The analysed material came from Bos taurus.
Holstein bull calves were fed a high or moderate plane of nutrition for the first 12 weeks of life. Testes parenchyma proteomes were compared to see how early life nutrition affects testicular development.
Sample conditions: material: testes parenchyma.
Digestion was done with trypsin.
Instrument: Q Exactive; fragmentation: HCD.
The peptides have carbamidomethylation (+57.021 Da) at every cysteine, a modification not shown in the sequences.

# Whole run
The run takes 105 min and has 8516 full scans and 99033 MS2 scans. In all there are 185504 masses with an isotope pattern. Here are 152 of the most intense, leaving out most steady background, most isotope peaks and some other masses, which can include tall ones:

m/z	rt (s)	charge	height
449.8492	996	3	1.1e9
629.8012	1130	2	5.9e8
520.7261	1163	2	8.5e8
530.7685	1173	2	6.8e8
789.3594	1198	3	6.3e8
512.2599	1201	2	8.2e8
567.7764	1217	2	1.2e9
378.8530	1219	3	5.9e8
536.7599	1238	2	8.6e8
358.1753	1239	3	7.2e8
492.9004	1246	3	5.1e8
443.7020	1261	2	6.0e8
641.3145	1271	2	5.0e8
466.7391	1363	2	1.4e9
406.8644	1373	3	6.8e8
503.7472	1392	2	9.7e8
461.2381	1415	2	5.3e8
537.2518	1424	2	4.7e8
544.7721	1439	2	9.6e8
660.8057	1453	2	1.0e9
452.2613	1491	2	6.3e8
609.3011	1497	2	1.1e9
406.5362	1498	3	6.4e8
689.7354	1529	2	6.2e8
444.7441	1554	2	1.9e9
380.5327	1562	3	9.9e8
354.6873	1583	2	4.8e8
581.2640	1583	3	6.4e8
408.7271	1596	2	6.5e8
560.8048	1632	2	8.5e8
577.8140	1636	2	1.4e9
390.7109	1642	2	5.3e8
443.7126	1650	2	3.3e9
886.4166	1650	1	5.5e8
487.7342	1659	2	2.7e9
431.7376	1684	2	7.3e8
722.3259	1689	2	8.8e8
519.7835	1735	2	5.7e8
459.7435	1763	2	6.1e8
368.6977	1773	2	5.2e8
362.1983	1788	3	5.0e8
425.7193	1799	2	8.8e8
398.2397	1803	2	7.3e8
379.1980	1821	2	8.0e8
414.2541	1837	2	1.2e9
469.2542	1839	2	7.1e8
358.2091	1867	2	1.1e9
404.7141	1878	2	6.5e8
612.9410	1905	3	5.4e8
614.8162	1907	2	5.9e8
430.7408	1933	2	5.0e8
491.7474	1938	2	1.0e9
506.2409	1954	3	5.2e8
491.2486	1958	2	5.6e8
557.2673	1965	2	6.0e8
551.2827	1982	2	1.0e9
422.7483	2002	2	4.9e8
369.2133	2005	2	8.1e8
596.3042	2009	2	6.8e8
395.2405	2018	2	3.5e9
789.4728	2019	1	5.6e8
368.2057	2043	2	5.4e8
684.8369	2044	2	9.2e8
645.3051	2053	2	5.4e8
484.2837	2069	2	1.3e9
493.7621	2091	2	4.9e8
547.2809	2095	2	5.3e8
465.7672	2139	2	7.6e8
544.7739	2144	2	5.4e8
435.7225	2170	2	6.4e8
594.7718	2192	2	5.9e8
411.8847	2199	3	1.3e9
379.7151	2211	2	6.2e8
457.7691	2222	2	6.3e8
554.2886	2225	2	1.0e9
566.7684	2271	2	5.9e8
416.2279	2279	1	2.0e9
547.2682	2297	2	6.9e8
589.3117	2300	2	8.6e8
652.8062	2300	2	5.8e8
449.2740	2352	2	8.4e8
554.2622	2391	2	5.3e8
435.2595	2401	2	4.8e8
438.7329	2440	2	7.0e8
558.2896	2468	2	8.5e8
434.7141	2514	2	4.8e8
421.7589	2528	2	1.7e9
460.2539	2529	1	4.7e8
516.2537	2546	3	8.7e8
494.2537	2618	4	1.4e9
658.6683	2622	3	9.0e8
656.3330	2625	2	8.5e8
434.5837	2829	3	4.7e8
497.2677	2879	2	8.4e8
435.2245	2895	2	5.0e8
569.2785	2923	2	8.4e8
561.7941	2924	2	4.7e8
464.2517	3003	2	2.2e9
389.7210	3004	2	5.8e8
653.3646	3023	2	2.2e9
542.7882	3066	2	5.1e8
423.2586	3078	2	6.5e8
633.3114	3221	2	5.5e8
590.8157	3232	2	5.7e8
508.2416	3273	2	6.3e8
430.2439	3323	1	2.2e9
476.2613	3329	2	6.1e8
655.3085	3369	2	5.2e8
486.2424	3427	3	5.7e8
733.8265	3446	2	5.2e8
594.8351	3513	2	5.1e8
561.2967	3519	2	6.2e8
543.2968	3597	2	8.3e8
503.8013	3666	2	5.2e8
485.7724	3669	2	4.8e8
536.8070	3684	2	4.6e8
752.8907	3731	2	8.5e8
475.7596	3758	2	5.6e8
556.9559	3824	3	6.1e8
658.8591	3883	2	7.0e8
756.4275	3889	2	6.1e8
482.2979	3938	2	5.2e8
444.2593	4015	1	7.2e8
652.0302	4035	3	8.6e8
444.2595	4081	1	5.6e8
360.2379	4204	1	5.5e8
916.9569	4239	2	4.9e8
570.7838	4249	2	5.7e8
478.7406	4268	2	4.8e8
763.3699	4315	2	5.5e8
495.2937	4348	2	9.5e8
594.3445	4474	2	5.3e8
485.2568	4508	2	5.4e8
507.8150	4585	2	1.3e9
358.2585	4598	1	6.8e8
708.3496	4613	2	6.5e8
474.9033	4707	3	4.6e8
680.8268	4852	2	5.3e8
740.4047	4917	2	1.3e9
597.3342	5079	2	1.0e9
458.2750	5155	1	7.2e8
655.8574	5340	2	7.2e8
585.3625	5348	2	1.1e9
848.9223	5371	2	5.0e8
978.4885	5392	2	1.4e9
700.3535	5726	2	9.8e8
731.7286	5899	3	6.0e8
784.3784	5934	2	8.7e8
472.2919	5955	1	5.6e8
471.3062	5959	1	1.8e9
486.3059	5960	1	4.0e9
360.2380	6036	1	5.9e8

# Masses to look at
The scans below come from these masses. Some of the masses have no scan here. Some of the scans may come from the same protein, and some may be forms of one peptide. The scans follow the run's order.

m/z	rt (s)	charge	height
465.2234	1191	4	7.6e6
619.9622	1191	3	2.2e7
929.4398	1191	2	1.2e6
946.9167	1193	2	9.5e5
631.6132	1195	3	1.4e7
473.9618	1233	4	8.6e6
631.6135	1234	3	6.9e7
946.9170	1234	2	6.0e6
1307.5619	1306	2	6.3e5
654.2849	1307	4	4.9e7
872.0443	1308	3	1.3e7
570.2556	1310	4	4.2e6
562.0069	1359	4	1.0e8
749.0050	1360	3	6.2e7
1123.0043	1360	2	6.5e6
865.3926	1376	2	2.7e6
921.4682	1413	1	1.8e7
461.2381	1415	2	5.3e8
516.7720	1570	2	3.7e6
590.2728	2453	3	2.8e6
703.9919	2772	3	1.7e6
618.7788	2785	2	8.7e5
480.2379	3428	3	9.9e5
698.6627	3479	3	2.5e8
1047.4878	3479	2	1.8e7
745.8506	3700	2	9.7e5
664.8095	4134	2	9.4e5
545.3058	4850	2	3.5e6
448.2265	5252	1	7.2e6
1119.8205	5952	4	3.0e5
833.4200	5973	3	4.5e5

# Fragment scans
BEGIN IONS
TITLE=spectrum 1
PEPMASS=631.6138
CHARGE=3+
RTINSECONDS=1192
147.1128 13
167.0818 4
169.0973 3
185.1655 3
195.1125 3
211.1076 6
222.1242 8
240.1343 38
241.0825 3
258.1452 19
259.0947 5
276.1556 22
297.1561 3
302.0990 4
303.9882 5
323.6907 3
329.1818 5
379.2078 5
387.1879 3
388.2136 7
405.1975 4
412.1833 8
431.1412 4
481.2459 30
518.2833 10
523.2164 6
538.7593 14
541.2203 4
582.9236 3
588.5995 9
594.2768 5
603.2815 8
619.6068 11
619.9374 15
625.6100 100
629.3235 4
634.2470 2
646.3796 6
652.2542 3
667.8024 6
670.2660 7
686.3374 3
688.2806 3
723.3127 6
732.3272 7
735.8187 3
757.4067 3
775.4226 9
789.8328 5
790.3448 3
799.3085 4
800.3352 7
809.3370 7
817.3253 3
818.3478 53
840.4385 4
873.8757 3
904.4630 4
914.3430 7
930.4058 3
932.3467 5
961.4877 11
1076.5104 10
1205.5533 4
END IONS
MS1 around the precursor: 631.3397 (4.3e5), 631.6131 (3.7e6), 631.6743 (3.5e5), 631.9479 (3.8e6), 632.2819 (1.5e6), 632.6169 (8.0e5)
Peptide matches: {"EKGDEEEDGEEKLEEK": "99%"}
Matched peaks:
mz,ion
147.11,y1
240.13,b2-H2O
241.08,int EE-H2O
258.15,b2
259.09,int EE
276.16,y2
297.16,b3-H2O
302.10,int GDE
323.69,y5^2
379.21,y6-H2O^2
387.19,y3-H2O
388.21,y6^2
405.20,y3
412.18,b4-H2O
431.14,int GDEE
481.25,y8^2
518.28,y4
538.76,y9^2
541.22,b5-H2O
588.60,y15^3
594.28,y10-H2O^2
603.28,y10^2
625.61,prec-H2O^3
646.38,y5
667.80,y11^2
670.27,b6-H2O
688.28,b6
723.31,y12-H2O^2
732.33,y12^2
735.82,b13-H2O^2
757.41,y6-H2O
775.42,y6
789.83,y13^2
799.31,b7-H2O
800.34,b14-H2O^2
809.34,b14^2
817.33,b7
818.35,y14^2
904.46,y7
914.34,b8-H2O
932.35,b8
961.49,y8
1076.51,y9
1205.55,y10

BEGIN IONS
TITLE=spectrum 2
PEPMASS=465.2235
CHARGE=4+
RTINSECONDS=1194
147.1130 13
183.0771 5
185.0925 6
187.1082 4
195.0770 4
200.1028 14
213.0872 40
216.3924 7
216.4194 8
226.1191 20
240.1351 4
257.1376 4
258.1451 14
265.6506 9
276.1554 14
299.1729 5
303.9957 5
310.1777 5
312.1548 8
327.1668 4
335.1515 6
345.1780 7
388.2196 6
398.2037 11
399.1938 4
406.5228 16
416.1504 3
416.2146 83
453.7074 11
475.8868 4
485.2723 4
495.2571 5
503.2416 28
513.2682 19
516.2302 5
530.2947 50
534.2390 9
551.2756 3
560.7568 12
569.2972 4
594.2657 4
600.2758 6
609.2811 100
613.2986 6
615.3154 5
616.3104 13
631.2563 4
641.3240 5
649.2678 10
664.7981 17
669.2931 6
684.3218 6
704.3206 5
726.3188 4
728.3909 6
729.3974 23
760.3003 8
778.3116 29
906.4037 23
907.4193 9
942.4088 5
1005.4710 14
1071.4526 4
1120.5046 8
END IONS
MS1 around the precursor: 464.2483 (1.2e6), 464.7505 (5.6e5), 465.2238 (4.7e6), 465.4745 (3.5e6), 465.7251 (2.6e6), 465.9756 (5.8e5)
Peptide matches: {"KTDAPQPDVKEDEEEK": "99%"}
Matched peaks:
mz,ion
147.11,y1
185.09,int PD-CO
213.09,int PD
226.12,int PQ
257.14,b5^2
258.15,y2-H2O
276.16,y2
312.15,int PDV
327.17,b3-H2O
345.18,b3
388.22,a4
398.20,b4-H2O
406.52,y10^3
416.21,b4
453.71,y7^2
485.27,a5
495.26,b5-H2O
503.24,y8^2
513.27,b5
516.23,y4-H2O
534.24,y4
560.76,y9^2
569.30,int PDVKE
600.28,y10-H2O^2
609.28,y10^2
631.26,y5-H2O
641.32,b6
649.27,y5
664.80,y11-NH3^2
684.32,int PDVKED
760.30,y6-H2O
778.31,y6
906.40,y7
1005.47,y8
1120.50,y9

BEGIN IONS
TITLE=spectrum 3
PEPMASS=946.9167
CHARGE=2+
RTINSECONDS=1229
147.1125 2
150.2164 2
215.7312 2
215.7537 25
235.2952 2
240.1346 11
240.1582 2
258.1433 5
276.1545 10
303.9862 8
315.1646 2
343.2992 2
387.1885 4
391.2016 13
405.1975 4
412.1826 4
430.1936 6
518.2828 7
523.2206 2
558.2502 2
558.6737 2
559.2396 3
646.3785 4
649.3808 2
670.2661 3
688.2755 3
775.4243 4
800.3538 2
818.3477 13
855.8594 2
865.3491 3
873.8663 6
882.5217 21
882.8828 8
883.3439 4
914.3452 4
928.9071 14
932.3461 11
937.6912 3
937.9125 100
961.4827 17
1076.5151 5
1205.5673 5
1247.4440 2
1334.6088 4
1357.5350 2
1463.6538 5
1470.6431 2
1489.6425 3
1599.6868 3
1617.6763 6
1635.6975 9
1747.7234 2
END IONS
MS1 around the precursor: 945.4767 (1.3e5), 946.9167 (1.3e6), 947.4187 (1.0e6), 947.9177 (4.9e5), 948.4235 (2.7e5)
The same neutral mass as scan 1, in a different charge state. The peaks in common include scan 1's y3, y4, y5, y6, y8, y9, y10 and y14^2.
Peptide matches: {"EKGDEEEDGEEKLEEK": "99%"}
Matched peaks:
mz,ion
147.11,y1
240.13,b2-H2O
258.14,b2
276.15,y2
315.16,b3
387.19,y3-H2O
405.20,y3
412.18,b4-H2O
430.19,b4
518.28,y4
559.24,b5
646.38,y5
670.27,b6-H2O
688.28,b6
775.42,y6
818.35,y14^2
865.35,b15-NH3^2
873.87,b15^2
914.35,b8-H2O
932.35,b8
937.91,prec-H2O^2
961.48,y8
1076.52,y9
1205.57,y10
1247.44,b11
1334.61,y11
1357.54,b12-H2O
1463.65,y12
1470.64,b13-H2O
1599.69,b14-H2O
1617.68,b14
1635.70,y14

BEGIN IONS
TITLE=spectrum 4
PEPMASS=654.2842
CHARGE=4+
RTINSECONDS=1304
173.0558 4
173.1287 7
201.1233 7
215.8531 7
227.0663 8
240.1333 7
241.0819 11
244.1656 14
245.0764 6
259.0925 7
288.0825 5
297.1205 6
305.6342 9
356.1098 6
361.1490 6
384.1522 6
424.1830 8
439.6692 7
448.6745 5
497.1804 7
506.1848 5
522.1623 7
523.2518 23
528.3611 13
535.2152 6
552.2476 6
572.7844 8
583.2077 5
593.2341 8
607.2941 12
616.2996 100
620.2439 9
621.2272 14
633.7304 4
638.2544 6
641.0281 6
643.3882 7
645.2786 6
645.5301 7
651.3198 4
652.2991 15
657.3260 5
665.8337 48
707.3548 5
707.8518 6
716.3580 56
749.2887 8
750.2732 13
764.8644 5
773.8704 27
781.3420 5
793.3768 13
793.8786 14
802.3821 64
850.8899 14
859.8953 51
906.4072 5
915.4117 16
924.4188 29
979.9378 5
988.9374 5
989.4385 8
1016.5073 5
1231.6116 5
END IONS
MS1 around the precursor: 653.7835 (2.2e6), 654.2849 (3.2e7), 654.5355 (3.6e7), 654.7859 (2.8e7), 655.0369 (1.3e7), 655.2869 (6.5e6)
Peptide matches: {"QKS[+79.9663]DVEEDGDTVSQEEDDRKPK": "98%"}
Matched peaks:
mz,ion
173.06,int DG
173.13,int TV-CO
201.12,int TV
227.07,int ED-H2O
240.13,b2-NH3
241.08,int EE-H2O
244.17,y2
245.08,int ED
259.09,int EE
288.08,int DGD
384.15,b6^2
439.67,b7-H2O^2
448.67,b7^2
497.18,b8-H2O^2
506.18,b8^2
522.16,b4-NH3
528.36,y4
572.78,y9^2
583.21,b10-H2O^2
607.29,y10-H2O^2
616.30,y10^2
620.24,b5-H2O
621.23,b5-NH3
633.73,b11-H2O^2
638.25,b5
643.39,y5
657.33,y11-NH3^2
665.83,y11^2
707.35,y12-H2O^2
707.85,y12-H2O^2 isotope
716.36,y12^2
749.29,b6-H2O
750.27,b6-NH3
764.86,y13-H2O^2
773.87,y13^2
793.38,y14-H2O^2
793.88,y14-H2O^2 isotope
802.38,y14^2
850.89,y15-H2O^2
859.90,y15^2
915.41,y16-H2O^2
924.42,y16^2
979.94,y17-H2O^2
988.94,y17^2
989.44,y17^2 isotope
1016.51,y8

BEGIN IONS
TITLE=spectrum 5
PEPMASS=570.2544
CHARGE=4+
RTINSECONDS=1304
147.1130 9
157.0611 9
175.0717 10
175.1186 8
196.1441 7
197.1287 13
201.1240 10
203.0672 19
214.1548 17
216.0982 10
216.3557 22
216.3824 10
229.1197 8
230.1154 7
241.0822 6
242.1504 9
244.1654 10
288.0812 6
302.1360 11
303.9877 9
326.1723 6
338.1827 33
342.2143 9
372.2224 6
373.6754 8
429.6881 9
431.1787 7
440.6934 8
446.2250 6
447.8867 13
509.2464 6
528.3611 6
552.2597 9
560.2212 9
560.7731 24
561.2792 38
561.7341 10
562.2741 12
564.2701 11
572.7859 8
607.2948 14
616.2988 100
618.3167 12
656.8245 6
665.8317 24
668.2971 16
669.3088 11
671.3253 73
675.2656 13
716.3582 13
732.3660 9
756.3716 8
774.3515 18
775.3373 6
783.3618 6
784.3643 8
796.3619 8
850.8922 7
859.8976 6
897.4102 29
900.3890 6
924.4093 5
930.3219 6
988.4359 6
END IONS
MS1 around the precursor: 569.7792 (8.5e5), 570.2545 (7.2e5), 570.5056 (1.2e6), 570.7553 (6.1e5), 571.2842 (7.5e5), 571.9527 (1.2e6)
Compared with scan 4, the neutral mass is about 336.12 Da lighter. Recurring here: scan 4's y2, y4, y9^2, y10^2, y11^2, y12^2, y15^2 and y16^2. Moved by the same mass: scan 4's b5 to 302.14 (b3 here).
Peptide matches: {"SDVEEDGDTVSQEEDDRKPK": "99%"}
Matched peaks:
mz,ion
147.11,y1
175.07,a2
203.07,b2
244.17,y2
288.08,int DGD
302.14,b3
431.18,b4
528.36,y4
560.22,b5
564.27,y9-NH3^2
572.79,y9^2
607.29,y10-H2O^2
616.30,y10^2
656.82,y11-H2O^2
665.83,y11^2
716.36,y12^2
850.89,y15-H2O^2
859.90,y15^2
924.41,y16^2
930.32,b9-H2O

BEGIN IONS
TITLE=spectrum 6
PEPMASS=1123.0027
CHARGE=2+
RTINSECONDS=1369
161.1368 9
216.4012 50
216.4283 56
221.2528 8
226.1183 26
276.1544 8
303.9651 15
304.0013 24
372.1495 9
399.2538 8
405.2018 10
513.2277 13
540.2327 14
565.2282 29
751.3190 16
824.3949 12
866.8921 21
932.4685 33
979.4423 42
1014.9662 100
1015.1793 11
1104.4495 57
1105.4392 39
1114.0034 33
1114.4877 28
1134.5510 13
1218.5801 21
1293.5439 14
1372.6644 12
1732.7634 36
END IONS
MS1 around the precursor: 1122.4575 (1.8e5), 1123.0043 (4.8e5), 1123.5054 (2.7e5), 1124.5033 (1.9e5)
Peptide matches: {"TDAPQPDVKEDEEEKEEEK": "90%"}
Matched peaks:
mz,ion
226.12,int PQ
276.15,y2
405.20,y3
513.23,b5
824.39,b8
866.89,y14^2
979.44,y16^2
1014.97,y17^2
1114.00,prec-H2O^2
1114.49,prec-NH3^2
1293.54,y10
1732.76,y14

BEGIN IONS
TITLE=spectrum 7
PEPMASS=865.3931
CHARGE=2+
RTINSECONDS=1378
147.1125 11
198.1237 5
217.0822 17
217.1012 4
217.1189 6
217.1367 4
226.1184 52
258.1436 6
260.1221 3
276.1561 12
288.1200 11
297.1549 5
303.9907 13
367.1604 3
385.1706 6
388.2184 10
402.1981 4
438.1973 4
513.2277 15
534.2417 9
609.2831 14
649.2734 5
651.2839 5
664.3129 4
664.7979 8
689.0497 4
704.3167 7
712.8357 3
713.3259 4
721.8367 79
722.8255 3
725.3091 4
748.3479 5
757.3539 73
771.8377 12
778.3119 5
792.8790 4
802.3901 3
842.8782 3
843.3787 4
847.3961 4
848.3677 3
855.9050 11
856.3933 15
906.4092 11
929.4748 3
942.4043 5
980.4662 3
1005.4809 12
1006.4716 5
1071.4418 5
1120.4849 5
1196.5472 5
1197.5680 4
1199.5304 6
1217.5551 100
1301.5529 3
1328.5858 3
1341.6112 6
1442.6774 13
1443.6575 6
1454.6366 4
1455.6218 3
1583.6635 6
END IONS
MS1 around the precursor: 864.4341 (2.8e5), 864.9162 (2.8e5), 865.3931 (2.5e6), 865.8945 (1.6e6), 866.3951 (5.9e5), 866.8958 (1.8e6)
Compared with scan 2, the neutral mass is about 128.09 Da lighter. Shared peaks include that scan's y2, y4, y5, y6, y7, y8, y9 and y10^2. Shifted by that mass: scan 2's b3 to 217.08 (b2 here), b4 to 288.12 (b3 here), b5 to 385.17 (b4 here), b6 to 513.23 (b5 here).
Peptide matches: {"TDAPQPDVKEDEEEK": "99%"}
Matched peaks:
mz,ion
147.11,y1
198.12,int PQ-CO
217.08,b2
226.12,int PQ
258.14,y2-H2O
260.12,a3
276.16,y2
288.12,b3
297.15,int APQ
367.16,b4-H2O
385.17,b4
438.20,int PQPD
513.23,b5
534.24,y4
609.28,y10^2
649.27,y5
664.31,y11-H2O^2
664.80,y11-NH3^2
712.84,y12-H2O^2
713.33,y12-NH3^2
721.84,y12^2
725.31,b7
748.35,y13-H2O^2
757.35,y13^2
778.31,y6
856.39,prec-H2O^2
906.41,y7
1005.48,y8
1120.48,y9
1196.55,b11
1199.53,y10-H2O
1217.56,y10
1328.59,y11-NH3
1442.68,y12
1454.64,b13
1583.66,b14

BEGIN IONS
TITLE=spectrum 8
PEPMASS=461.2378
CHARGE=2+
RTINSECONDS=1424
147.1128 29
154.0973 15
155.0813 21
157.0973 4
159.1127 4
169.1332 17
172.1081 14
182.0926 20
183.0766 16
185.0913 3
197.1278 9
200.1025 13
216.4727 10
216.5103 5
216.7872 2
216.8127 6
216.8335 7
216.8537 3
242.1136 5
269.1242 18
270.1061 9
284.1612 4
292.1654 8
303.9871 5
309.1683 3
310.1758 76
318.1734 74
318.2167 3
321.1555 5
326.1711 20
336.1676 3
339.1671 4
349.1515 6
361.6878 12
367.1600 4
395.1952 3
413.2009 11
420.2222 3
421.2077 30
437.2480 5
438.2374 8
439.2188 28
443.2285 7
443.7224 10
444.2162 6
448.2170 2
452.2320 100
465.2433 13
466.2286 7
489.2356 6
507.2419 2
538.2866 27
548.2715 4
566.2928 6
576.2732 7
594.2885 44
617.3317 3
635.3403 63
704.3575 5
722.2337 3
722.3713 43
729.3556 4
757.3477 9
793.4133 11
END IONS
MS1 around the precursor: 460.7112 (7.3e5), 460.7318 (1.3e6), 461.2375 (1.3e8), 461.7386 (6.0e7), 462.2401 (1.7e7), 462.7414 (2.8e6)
Peptide matches: {"QASPVEYK": "99%"}
Matched peaks:
mz,ion
147.11,y1
157.10,int SP-CO
169.13,int PV-CO
172.11,a2
182.09,b2-H2O
183.08,b2-NH3
185.09,int SP
197.13,int PV
200.10,b2
269.12,b3-H2O
270.11,b3-NH3
284.16,int SPV
292.17,y2-H2O
309.17,y5-H2O^2
310.18,y2
318.17,y5^2
326.17,int PVE
361.69,y6^2
367.16,b4-NH3
413.20,int SPVE
421.21,y3-H2O
439.22,y3
452.23,prec-H2O^2
465.24,b5-H2O
466.23,b5-NH3
489.24,int PVEY
538.29,y4
594.29,b6-H2O
617.33,y5-H2O
635.34,y5
704.36,y6-H2O
722.37,y6
757.35,b7-H2O
793.41,y7

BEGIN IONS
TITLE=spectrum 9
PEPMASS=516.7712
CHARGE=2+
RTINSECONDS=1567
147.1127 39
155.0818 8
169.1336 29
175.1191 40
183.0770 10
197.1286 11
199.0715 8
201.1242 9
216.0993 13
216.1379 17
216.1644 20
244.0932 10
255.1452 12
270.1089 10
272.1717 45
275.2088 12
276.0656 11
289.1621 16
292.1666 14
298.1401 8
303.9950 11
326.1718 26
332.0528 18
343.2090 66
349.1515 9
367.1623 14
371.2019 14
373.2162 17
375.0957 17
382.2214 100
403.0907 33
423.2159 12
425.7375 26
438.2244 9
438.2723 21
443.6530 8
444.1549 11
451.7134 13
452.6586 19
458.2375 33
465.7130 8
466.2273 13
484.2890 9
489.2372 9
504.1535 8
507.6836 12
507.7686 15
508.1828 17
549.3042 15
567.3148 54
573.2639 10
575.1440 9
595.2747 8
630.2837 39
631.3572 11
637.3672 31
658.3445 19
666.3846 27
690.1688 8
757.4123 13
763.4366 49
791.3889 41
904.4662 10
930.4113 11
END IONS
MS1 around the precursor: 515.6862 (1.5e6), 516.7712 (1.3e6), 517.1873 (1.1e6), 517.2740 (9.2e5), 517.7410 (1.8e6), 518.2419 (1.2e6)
Peptide matches: {"[-17.0265]-QASPVEYKK": "99%"}
Matched peaks:
mz,ion
147.11,y1
155.08,a2
183.08,b2
270.11,b3
275.21,y2
326.17,int PVE
349.15,b4-H2O
367.16,b4
373.22,y6-H2O^2
382.22,y6^2
425.74,y7^2
438.27,y3
466.23,b5
489.24,int PVEY
507.77,prec-H2O^2
549.30,y4-H2O
567.31,y4
595.27,b6
666.38,y5
763.44,y6
Looks chimeric with: NECFLSHK, charge 2, m/z 517.74; its peaks: b2 244.09, y3 371.20, y4 484.29, y5 631.36, y6 791.39

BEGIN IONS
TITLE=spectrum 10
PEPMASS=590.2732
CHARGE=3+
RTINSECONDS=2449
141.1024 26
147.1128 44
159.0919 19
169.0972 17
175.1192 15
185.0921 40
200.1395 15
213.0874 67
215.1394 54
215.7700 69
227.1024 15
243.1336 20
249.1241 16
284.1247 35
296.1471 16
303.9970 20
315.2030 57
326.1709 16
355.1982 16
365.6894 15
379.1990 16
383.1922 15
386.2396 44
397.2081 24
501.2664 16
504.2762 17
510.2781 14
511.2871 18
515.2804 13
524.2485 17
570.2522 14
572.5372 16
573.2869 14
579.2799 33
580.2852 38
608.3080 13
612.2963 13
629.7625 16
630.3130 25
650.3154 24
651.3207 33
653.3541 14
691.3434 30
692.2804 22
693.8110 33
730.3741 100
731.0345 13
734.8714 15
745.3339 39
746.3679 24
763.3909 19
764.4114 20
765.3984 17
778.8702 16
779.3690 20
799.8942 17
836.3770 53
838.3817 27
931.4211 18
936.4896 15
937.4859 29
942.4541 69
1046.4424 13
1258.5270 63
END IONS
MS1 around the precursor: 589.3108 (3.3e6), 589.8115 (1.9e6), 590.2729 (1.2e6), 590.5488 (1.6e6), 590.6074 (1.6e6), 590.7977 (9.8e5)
Peptide matches: {"PDAVKPDDWDEDAPAK": "99%"}
Matched peaks:
mz,ion
141.10,int AP-CO
147.11,y1
159.09,imm(W)
169.10,int AP
185.09,a2
200.14,y2-H2O
213.09,b2
284.12,b3
315.20,y3
355.20,a4
383.19,b4
386.24,y4
501.27,y5
511.29,b5
570.25,b10^2
612.30,y6-H2O
629.76,y11^2
630.31,y6
692.28,b12^2
693.81,y12^2
745.33,y7
778.87,y14^2
779.37,y14^2 isotope
836.38,y15^2
838.38,b8
931.42,y8
1046.44,y9
1258.53,y11

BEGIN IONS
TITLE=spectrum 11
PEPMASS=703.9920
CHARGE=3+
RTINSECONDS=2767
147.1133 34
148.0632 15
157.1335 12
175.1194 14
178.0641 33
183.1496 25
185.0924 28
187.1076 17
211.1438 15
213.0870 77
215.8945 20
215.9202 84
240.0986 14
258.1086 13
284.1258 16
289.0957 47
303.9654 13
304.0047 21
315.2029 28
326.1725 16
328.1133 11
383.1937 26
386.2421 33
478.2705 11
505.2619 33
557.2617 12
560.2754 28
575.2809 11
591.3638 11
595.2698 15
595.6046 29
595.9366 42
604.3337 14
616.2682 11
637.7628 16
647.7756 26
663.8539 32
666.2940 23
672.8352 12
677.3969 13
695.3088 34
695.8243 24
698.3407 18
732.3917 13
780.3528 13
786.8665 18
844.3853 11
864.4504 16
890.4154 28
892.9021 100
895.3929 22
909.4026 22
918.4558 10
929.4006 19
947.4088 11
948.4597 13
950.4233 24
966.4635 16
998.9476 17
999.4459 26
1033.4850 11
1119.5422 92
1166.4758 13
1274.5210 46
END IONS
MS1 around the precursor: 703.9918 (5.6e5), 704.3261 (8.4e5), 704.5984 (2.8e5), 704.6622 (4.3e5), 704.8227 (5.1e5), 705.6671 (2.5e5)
Relative to scan 10, the neutral mass is about 341.16 Da heavier. The peaks in common include scan 10's y1, y3 and y4.
Peptide matches: {"IPDPDAVKPDDW[+15.9949]DEDAPAK": "65%"}
Matched peaks:
mz,ion
147.11,y1
183.15,a2
211.14,b2
284.13,int PDA
315.20,y3
326.17,b3
328.11,int DPD
383.19,int PDAV
386.24,y4
595.27,int PDPDAV
595.60,y16^3
595.94,y16^3 isotope
637.76,y11^2
786.87,y14^2
844.39,y15^2
892.90,y16^2
929.40,y8-H2O
947.41,y8
950.42,y17^2
998.95,y18^2
999.45,y18^2 isotope
1274.52,y11

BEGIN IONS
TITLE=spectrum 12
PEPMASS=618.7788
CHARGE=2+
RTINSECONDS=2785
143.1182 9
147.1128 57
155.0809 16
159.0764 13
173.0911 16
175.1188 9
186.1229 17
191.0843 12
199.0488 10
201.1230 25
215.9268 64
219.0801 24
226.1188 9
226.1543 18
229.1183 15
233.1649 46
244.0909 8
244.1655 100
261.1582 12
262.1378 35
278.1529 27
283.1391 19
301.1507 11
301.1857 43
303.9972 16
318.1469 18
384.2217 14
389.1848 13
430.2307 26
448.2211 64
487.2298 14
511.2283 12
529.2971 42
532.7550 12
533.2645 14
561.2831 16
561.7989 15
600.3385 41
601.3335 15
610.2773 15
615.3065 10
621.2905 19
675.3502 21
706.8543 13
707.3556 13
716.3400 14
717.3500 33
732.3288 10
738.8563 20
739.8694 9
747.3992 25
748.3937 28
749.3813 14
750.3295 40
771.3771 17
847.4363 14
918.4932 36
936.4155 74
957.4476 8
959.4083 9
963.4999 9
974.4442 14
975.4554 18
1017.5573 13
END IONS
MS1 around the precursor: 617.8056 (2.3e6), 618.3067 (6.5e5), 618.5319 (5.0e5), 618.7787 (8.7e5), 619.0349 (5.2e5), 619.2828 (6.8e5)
Peptide matches: {"DGKWEVDEMK": "90%"}
Matched peaks:
mz,ion
147.11,y1
278.15,y2
283.14,b3-H2O
301.15,b3
389.18,y3-H2O
487.23,b4
532.76,y8^2
621.29,y5
732.33,y6-H2O
750.33,y6
936.42,y7
959.41,b8

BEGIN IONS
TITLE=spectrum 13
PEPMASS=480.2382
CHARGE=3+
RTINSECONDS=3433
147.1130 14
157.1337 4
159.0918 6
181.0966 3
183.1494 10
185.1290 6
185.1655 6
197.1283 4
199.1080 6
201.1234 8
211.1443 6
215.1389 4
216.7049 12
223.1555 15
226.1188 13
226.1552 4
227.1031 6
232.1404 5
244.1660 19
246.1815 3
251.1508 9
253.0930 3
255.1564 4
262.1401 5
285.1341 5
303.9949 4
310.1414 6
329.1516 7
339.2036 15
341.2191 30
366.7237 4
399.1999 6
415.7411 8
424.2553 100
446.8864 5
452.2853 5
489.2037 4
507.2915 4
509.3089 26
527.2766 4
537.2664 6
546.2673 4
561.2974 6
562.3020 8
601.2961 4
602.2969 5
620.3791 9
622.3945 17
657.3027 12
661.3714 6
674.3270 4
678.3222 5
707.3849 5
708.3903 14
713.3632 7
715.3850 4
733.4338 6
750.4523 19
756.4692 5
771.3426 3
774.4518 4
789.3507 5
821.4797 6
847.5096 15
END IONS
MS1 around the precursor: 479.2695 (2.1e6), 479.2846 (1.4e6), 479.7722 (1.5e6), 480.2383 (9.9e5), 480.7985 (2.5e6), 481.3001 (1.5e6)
Peptide matches: {"TPE[-18.0106]LNLDQFHDK": "25%", "T[-18.0106]PELNLDQFHDK": "10%"}
The fragments leave the site open.
Matched peaks for the leading candidate:
mz,ion
147.11,y1
181.10,b2-H2O
199.11,b2
262.14,y2
310.14,b3
329.15,y5-NH3^2
399.20,y3
537.27,b5
546.27,y4
657.30,y5-NH3
674.33,y5
771.34,y6-H2O
789.35,y6

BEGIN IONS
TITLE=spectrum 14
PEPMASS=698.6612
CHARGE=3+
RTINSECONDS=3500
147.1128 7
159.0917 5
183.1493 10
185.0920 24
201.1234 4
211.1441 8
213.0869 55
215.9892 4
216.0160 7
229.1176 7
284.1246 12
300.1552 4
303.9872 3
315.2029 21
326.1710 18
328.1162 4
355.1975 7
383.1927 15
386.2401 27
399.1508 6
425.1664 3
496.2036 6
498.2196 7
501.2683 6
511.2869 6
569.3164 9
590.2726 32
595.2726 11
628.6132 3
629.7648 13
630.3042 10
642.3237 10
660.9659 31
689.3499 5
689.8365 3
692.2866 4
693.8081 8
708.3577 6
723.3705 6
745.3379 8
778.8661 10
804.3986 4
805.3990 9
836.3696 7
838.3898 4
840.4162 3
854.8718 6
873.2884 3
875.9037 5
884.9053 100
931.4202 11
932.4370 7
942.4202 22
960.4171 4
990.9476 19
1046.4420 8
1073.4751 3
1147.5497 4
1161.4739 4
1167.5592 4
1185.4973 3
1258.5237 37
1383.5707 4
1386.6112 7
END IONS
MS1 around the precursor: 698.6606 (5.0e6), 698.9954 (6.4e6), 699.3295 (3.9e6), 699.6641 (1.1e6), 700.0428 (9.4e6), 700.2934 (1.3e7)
Against scan 10, this peptide measures about 325.16 Da heavier. Recurring here: that scan's y6, y7, y8, y9, y11, y11^2, y12^2 and y14^2. Moved by the same mass, divided by the ion's charge: scan 10's b4 to 708.36 (b7 here), b12^2 to 854.87 (b15^2 here).
Peptide matches: {"IPDPDAVKPDDWDEDAPAK": "99%"}
Matched peaks:
mz,ion
147.11,y1
159.09,imm(W)
183.15,a2
185.09,int PD-CO
201.12,y2-NH3
211.14,b2
213.09,int PD
284.12,int PDA
315.20,y3
326.17,b3
328.12,int DPD
383.19,int PDAV
386.24,y4
399.15,int DPDA
425.17,int PDPD
496.20,int PDPDA
501.27,y5
511.29,int PDAVK
590.27,y16^3
595.27,int PDPDAV
628.61,y17^3
629.76,y11^2
630.30,y6
660.97,y18^3
693.81,y12^2
708.36,b7
745.34,y7
778.87,y14^2
854.87,b15^2
875.90,y16-H2O^2
884.91,y16^2
931.42,y8
942.42,y17^2
990.95,y18^2
1046.44,y9
1161.47,y10
1258.52,y11
1386.61,y12

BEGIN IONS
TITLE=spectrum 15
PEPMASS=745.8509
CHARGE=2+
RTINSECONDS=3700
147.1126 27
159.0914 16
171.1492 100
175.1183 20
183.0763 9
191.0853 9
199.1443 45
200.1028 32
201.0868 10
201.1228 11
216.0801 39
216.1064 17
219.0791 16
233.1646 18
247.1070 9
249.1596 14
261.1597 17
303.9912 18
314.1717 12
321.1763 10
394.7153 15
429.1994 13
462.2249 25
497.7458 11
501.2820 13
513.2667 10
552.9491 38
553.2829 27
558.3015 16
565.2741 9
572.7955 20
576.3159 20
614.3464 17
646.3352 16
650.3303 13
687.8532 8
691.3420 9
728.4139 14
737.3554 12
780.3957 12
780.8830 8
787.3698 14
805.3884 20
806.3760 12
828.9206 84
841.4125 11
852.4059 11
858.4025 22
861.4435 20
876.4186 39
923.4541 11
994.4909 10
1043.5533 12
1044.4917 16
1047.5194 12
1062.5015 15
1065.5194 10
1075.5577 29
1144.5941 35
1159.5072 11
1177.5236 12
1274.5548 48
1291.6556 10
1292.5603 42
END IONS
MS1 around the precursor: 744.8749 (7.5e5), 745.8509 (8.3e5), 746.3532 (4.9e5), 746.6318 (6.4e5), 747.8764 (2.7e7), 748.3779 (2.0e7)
Peptide matches: {"VVDDWANDGW[+15.9949]GLK": "70%"}
Matched peaks:
mz,ion
147.11,y1
159.09,imm(W)
171.15,a2
199.14,b2
314.17,b3
429.20,b4
501.28,y4-H2O
576.32,y5
691.34,y6
787.37,y7-H2O
805.39,y7
858.40,y8-H2O
876.42,y8
1044.49,y9-H2O
1062.50,y9
1159.51,y10-H2O
1177.52,y10
1274.55,y11-H2O
1292.56,y11

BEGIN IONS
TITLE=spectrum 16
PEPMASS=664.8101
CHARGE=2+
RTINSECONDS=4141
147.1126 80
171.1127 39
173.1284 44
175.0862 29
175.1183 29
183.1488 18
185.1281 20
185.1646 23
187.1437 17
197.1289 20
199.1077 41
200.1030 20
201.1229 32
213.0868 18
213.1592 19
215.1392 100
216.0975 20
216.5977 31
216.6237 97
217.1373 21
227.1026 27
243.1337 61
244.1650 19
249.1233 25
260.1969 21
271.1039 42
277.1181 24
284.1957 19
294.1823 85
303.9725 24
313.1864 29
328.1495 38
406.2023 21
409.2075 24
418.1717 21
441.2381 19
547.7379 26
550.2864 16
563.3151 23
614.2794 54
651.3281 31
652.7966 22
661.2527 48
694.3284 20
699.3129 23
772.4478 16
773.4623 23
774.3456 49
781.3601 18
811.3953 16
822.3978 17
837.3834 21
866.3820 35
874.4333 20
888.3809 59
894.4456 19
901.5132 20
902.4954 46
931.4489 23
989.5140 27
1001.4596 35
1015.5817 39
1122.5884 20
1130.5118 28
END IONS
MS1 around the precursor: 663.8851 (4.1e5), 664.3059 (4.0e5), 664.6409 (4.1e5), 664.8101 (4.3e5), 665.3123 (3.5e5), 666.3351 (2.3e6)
Peptide matches: {"TPELNLDQFHD": "99%"}
Matched peaks:
mz,ion
171.11,a2
199.11,b2
271.10,y2
328.15,b3
418.17,y3
441.24,b4
614.28,y10^2
651.33,b6-NH3
661.25,y5
774.35,y6
888.38,y7
1001.46,y8
1130.51,y9

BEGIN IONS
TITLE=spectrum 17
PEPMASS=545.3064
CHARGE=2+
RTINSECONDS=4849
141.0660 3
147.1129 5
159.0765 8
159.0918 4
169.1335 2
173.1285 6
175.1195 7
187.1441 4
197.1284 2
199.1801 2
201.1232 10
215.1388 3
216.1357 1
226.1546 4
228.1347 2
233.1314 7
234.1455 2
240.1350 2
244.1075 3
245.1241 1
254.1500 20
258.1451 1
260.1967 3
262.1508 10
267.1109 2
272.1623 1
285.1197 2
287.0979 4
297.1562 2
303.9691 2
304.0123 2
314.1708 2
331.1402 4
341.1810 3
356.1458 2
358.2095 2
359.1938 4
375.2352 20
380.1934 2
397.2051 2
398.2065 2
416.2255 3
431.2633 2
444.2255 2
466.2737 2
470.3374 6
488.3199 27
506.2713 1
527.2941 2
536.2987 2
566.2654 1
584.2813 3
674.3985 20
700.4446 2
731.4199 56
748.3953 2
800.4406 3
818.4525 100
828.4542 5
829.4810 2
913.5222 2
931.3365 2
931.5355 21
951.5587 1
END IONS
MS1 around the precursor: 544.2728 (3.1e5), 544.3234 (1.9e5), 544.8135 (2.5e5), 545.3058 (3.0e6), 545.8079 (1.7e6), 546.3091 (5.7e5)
Peptide matches: {"GTLSGWILSR": "99%"}
Matched peaks:
mz,ion
141.07,b2-H2O
159.08,b2
159.09,imm(W)
173.13,int LS-CO
175.12,y1
187.14,int TL-CO
197.13,int TL-H2O
201.12,int LS
215.14,int TL
240.14,int LSG-H2O
244.11,int GW
245.12,y2-NH3
254.15,b3-H2O
258.15,int LSG
262.15,y2
272.16,b3
331.14,int SGW
341.18,b4-H2O
358.21,y3-NH3
359.19,b4
375.24,y3
398.21,b5-H2O
444.23,int LSGW
466.27,y8^2
488.32,y4
536.30,prec-H2O^2
584.28,b6-H2O
674.40,y5
731.42,y6
800.44,y7-H2O
818.45,y7
828.45,b8
913.52,y8-H2O
931.54,y8

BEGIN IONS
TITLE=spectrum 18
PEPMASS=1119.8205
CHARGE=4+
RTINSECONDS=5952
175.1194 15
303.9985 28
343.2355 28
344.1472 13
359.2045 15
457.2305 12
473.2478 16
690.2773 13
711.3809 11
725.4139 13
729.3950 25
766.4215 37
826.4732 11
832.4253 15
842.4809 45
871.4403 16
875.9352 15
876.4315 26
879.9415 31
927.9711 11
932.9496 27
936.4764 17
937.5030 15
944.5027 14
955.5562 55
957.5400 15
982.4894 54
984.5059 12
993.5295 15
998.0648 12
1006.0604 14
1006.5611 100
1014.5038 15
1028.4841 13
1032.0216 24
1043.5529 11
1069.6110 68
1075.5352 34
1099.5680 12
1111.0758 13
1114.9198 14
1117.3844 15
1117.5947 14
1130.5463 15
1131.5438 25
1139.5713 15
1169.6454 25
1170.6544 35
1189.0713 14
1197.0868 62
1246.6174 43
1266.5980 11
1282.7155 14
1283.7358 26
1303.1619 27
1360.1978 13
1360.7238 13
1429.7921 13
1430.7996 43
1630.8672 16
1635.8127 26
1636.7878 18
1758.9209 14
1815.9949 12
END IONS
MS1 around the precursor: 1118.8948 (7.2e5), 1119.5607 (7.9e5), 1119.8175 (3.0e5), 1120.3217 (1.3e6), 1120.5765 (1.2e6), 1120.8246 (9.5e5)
Peptide matches: {"THLYTLILNPDNSFEILVDQSVVNSGNLLHDM[+15.9949]TPPVNPSR": "99%"}
Matched peaks:
mz,ion
175.12,y1
359.20,y3
473.25,y4
690.28,int PDNSFE
711.38,b6-H2O
729.40,b6
766.42,y7
832.43,y15^2
842.48,b7
875.94,y16^2
876.43,y16^2 isotope
879.94,b15^2
927.97,b16-NH3^2
932.95,y17^2
936.48,b16^2
955.56,b8
982.49,y18^2
984.51,b17-NH3^2
1014.50,y9
1032.02,y19^2
1069.61,b9
1075.54,y20^2
1139.57,y21^2
1197.09,y22^2
1246.62,y23^2
1266.60,y11
1303.16,y24^2

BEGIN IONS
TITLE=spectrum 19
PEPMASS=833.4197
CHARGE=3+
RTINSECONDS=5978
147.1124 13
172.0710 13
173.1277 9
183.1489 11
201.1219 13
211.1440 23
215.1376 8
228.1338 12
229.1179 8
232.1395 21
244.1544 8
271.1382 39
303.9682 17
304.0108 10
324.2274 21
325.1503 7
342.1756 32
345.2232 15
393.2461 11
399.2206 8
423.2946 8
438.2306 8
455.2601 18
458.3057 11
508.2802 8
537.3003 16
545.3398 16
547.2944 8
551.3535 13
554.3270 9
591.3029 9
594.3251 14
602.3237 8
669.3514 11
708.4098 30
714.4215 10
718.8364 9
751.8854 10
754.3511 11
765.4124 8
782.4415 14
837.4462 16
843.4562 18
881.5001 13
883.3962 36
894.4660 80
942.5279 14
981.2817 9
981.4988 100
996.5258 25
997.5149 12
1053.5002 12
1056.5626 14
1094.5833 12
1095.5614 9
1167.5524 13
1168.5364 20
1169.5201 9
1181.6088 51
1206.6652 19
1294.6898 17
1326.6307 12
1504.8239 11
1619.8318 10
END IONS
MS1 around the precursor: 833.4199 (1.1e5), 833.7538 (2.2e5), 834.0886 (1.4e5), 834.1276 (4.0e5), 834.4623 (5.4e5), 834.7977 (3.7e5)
Peptide matches: {"PLIVQYEVNFQNGIECGGAYVK": "99%"}
Matched peaks:
mz,ion
147.11,y1
183.15,a2
211.14,b2
324.23,b3
423.29,b4
537.30,y5
551.35,b5
594.33,y6
714.42,b6
754.35,y7
843.46,b7
883.40,y8
942.53,b8
1053.50,y10
1056.56,b9
1167.55,y11

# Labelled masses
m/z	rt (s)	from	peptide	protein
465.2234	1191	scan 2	KTDAPQPDVKEDEEEK	CANX
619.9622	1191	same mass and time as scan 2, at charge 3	KTDAPQPDVKEDEEEK	CANX
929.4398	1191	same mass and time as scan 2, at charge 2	KTDAPQPDVKEDEEEK	CANX
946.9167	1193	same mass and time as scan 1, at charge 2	EKGDEEEDGEEKLEEK	CANX
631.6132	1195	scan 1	EKGDEEEDGEEKLEEK	CANX
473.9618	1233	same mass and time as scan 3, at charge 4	EKGDEEEDGEEKLEEK	CANX
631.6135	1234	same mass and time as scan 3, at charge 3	EKGDEEEDGEEKLEEK	CANX
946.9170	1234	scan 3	EKGDEEEDGEEKLEEK	CANX
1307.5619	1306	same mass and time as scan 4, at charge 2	QKS[+79.9663]DVEEDGDTVSQEEDDRKPK	CANX
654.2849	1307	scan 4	QKS[+79.9663]DVEEDGDTVSQEEDDRKPK	CANX
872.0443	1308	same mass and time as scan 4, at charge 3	QKS[+79.9663]DVEEDGDTVSQEEDDRKPK	CANX
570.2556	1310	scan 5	SDVEEDGDTVSQEEDDRKPK	CANX
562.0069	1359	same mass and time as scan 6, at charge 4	TDAPQPDVKEDEEEKEEEK	CANX
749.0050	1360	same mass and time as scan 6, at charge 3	TDAPQPDVKEDEEEKEEEK	CANX
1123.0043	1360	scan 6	TDAPQPDVKEDEEEKEEEK	CANX
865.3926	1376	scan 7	TDAPQPDVKEDEEEK	CANX
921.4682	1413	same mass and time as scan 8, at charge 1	QASPVEYK	CANX
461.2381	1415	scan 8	QASPVEYK	CANX
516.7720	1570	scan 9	[-17.0265]-QASPVEYKK	CANX
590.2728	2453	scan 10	PDAVKPDDWDEDAPAK	CANX
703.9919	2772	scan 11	IPDPDAVKPDDW[+15.9949]DEDAPAK (uncertain)	CANX, if the peptide is right
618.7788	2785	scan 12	DGKWEVDEMK	CANX
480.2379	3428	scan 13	TPE[-18.0106]LNLDQFHDK (only a guess)	CANX, if the peptide is right
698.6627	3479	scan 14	IPDPDAVKPDDWDEDAPAK	CANX
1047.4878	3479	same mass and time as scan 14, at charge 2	IPDPDAVKPDDWDEDAPAK	CANX
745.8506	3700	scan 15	VVDDWANDGW[+15.9949]GLK (uncertain)	CANX, if the peptide is right
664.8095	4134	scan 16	TPELNLDQFHD	CANX
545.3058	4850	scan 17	GTLSGWILSR	CANX
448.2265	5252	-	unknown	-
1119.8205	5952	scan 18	THLYTLILNPDNSFEILVDQSVVNSGNLLHDM[+15.9949]TPPVNPSR	CANX
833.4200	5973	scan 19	PLIVQYEVNFQNGIECGGAYVK	CANX

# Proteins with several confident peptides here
- Scans 1, 2, 3, 4, 5, 6, 7, 8, 9, 10, 12, 14, 16, 17, 18 and 19: 15 peptides of Calnexin (CANX, A7Z066). These scans cover residues 79-88, 102-111, 146-167, 172-182, 236-275, 294-312 and 509-574 of its 593 residues. Scans 11, 13 and 15 may belong here too.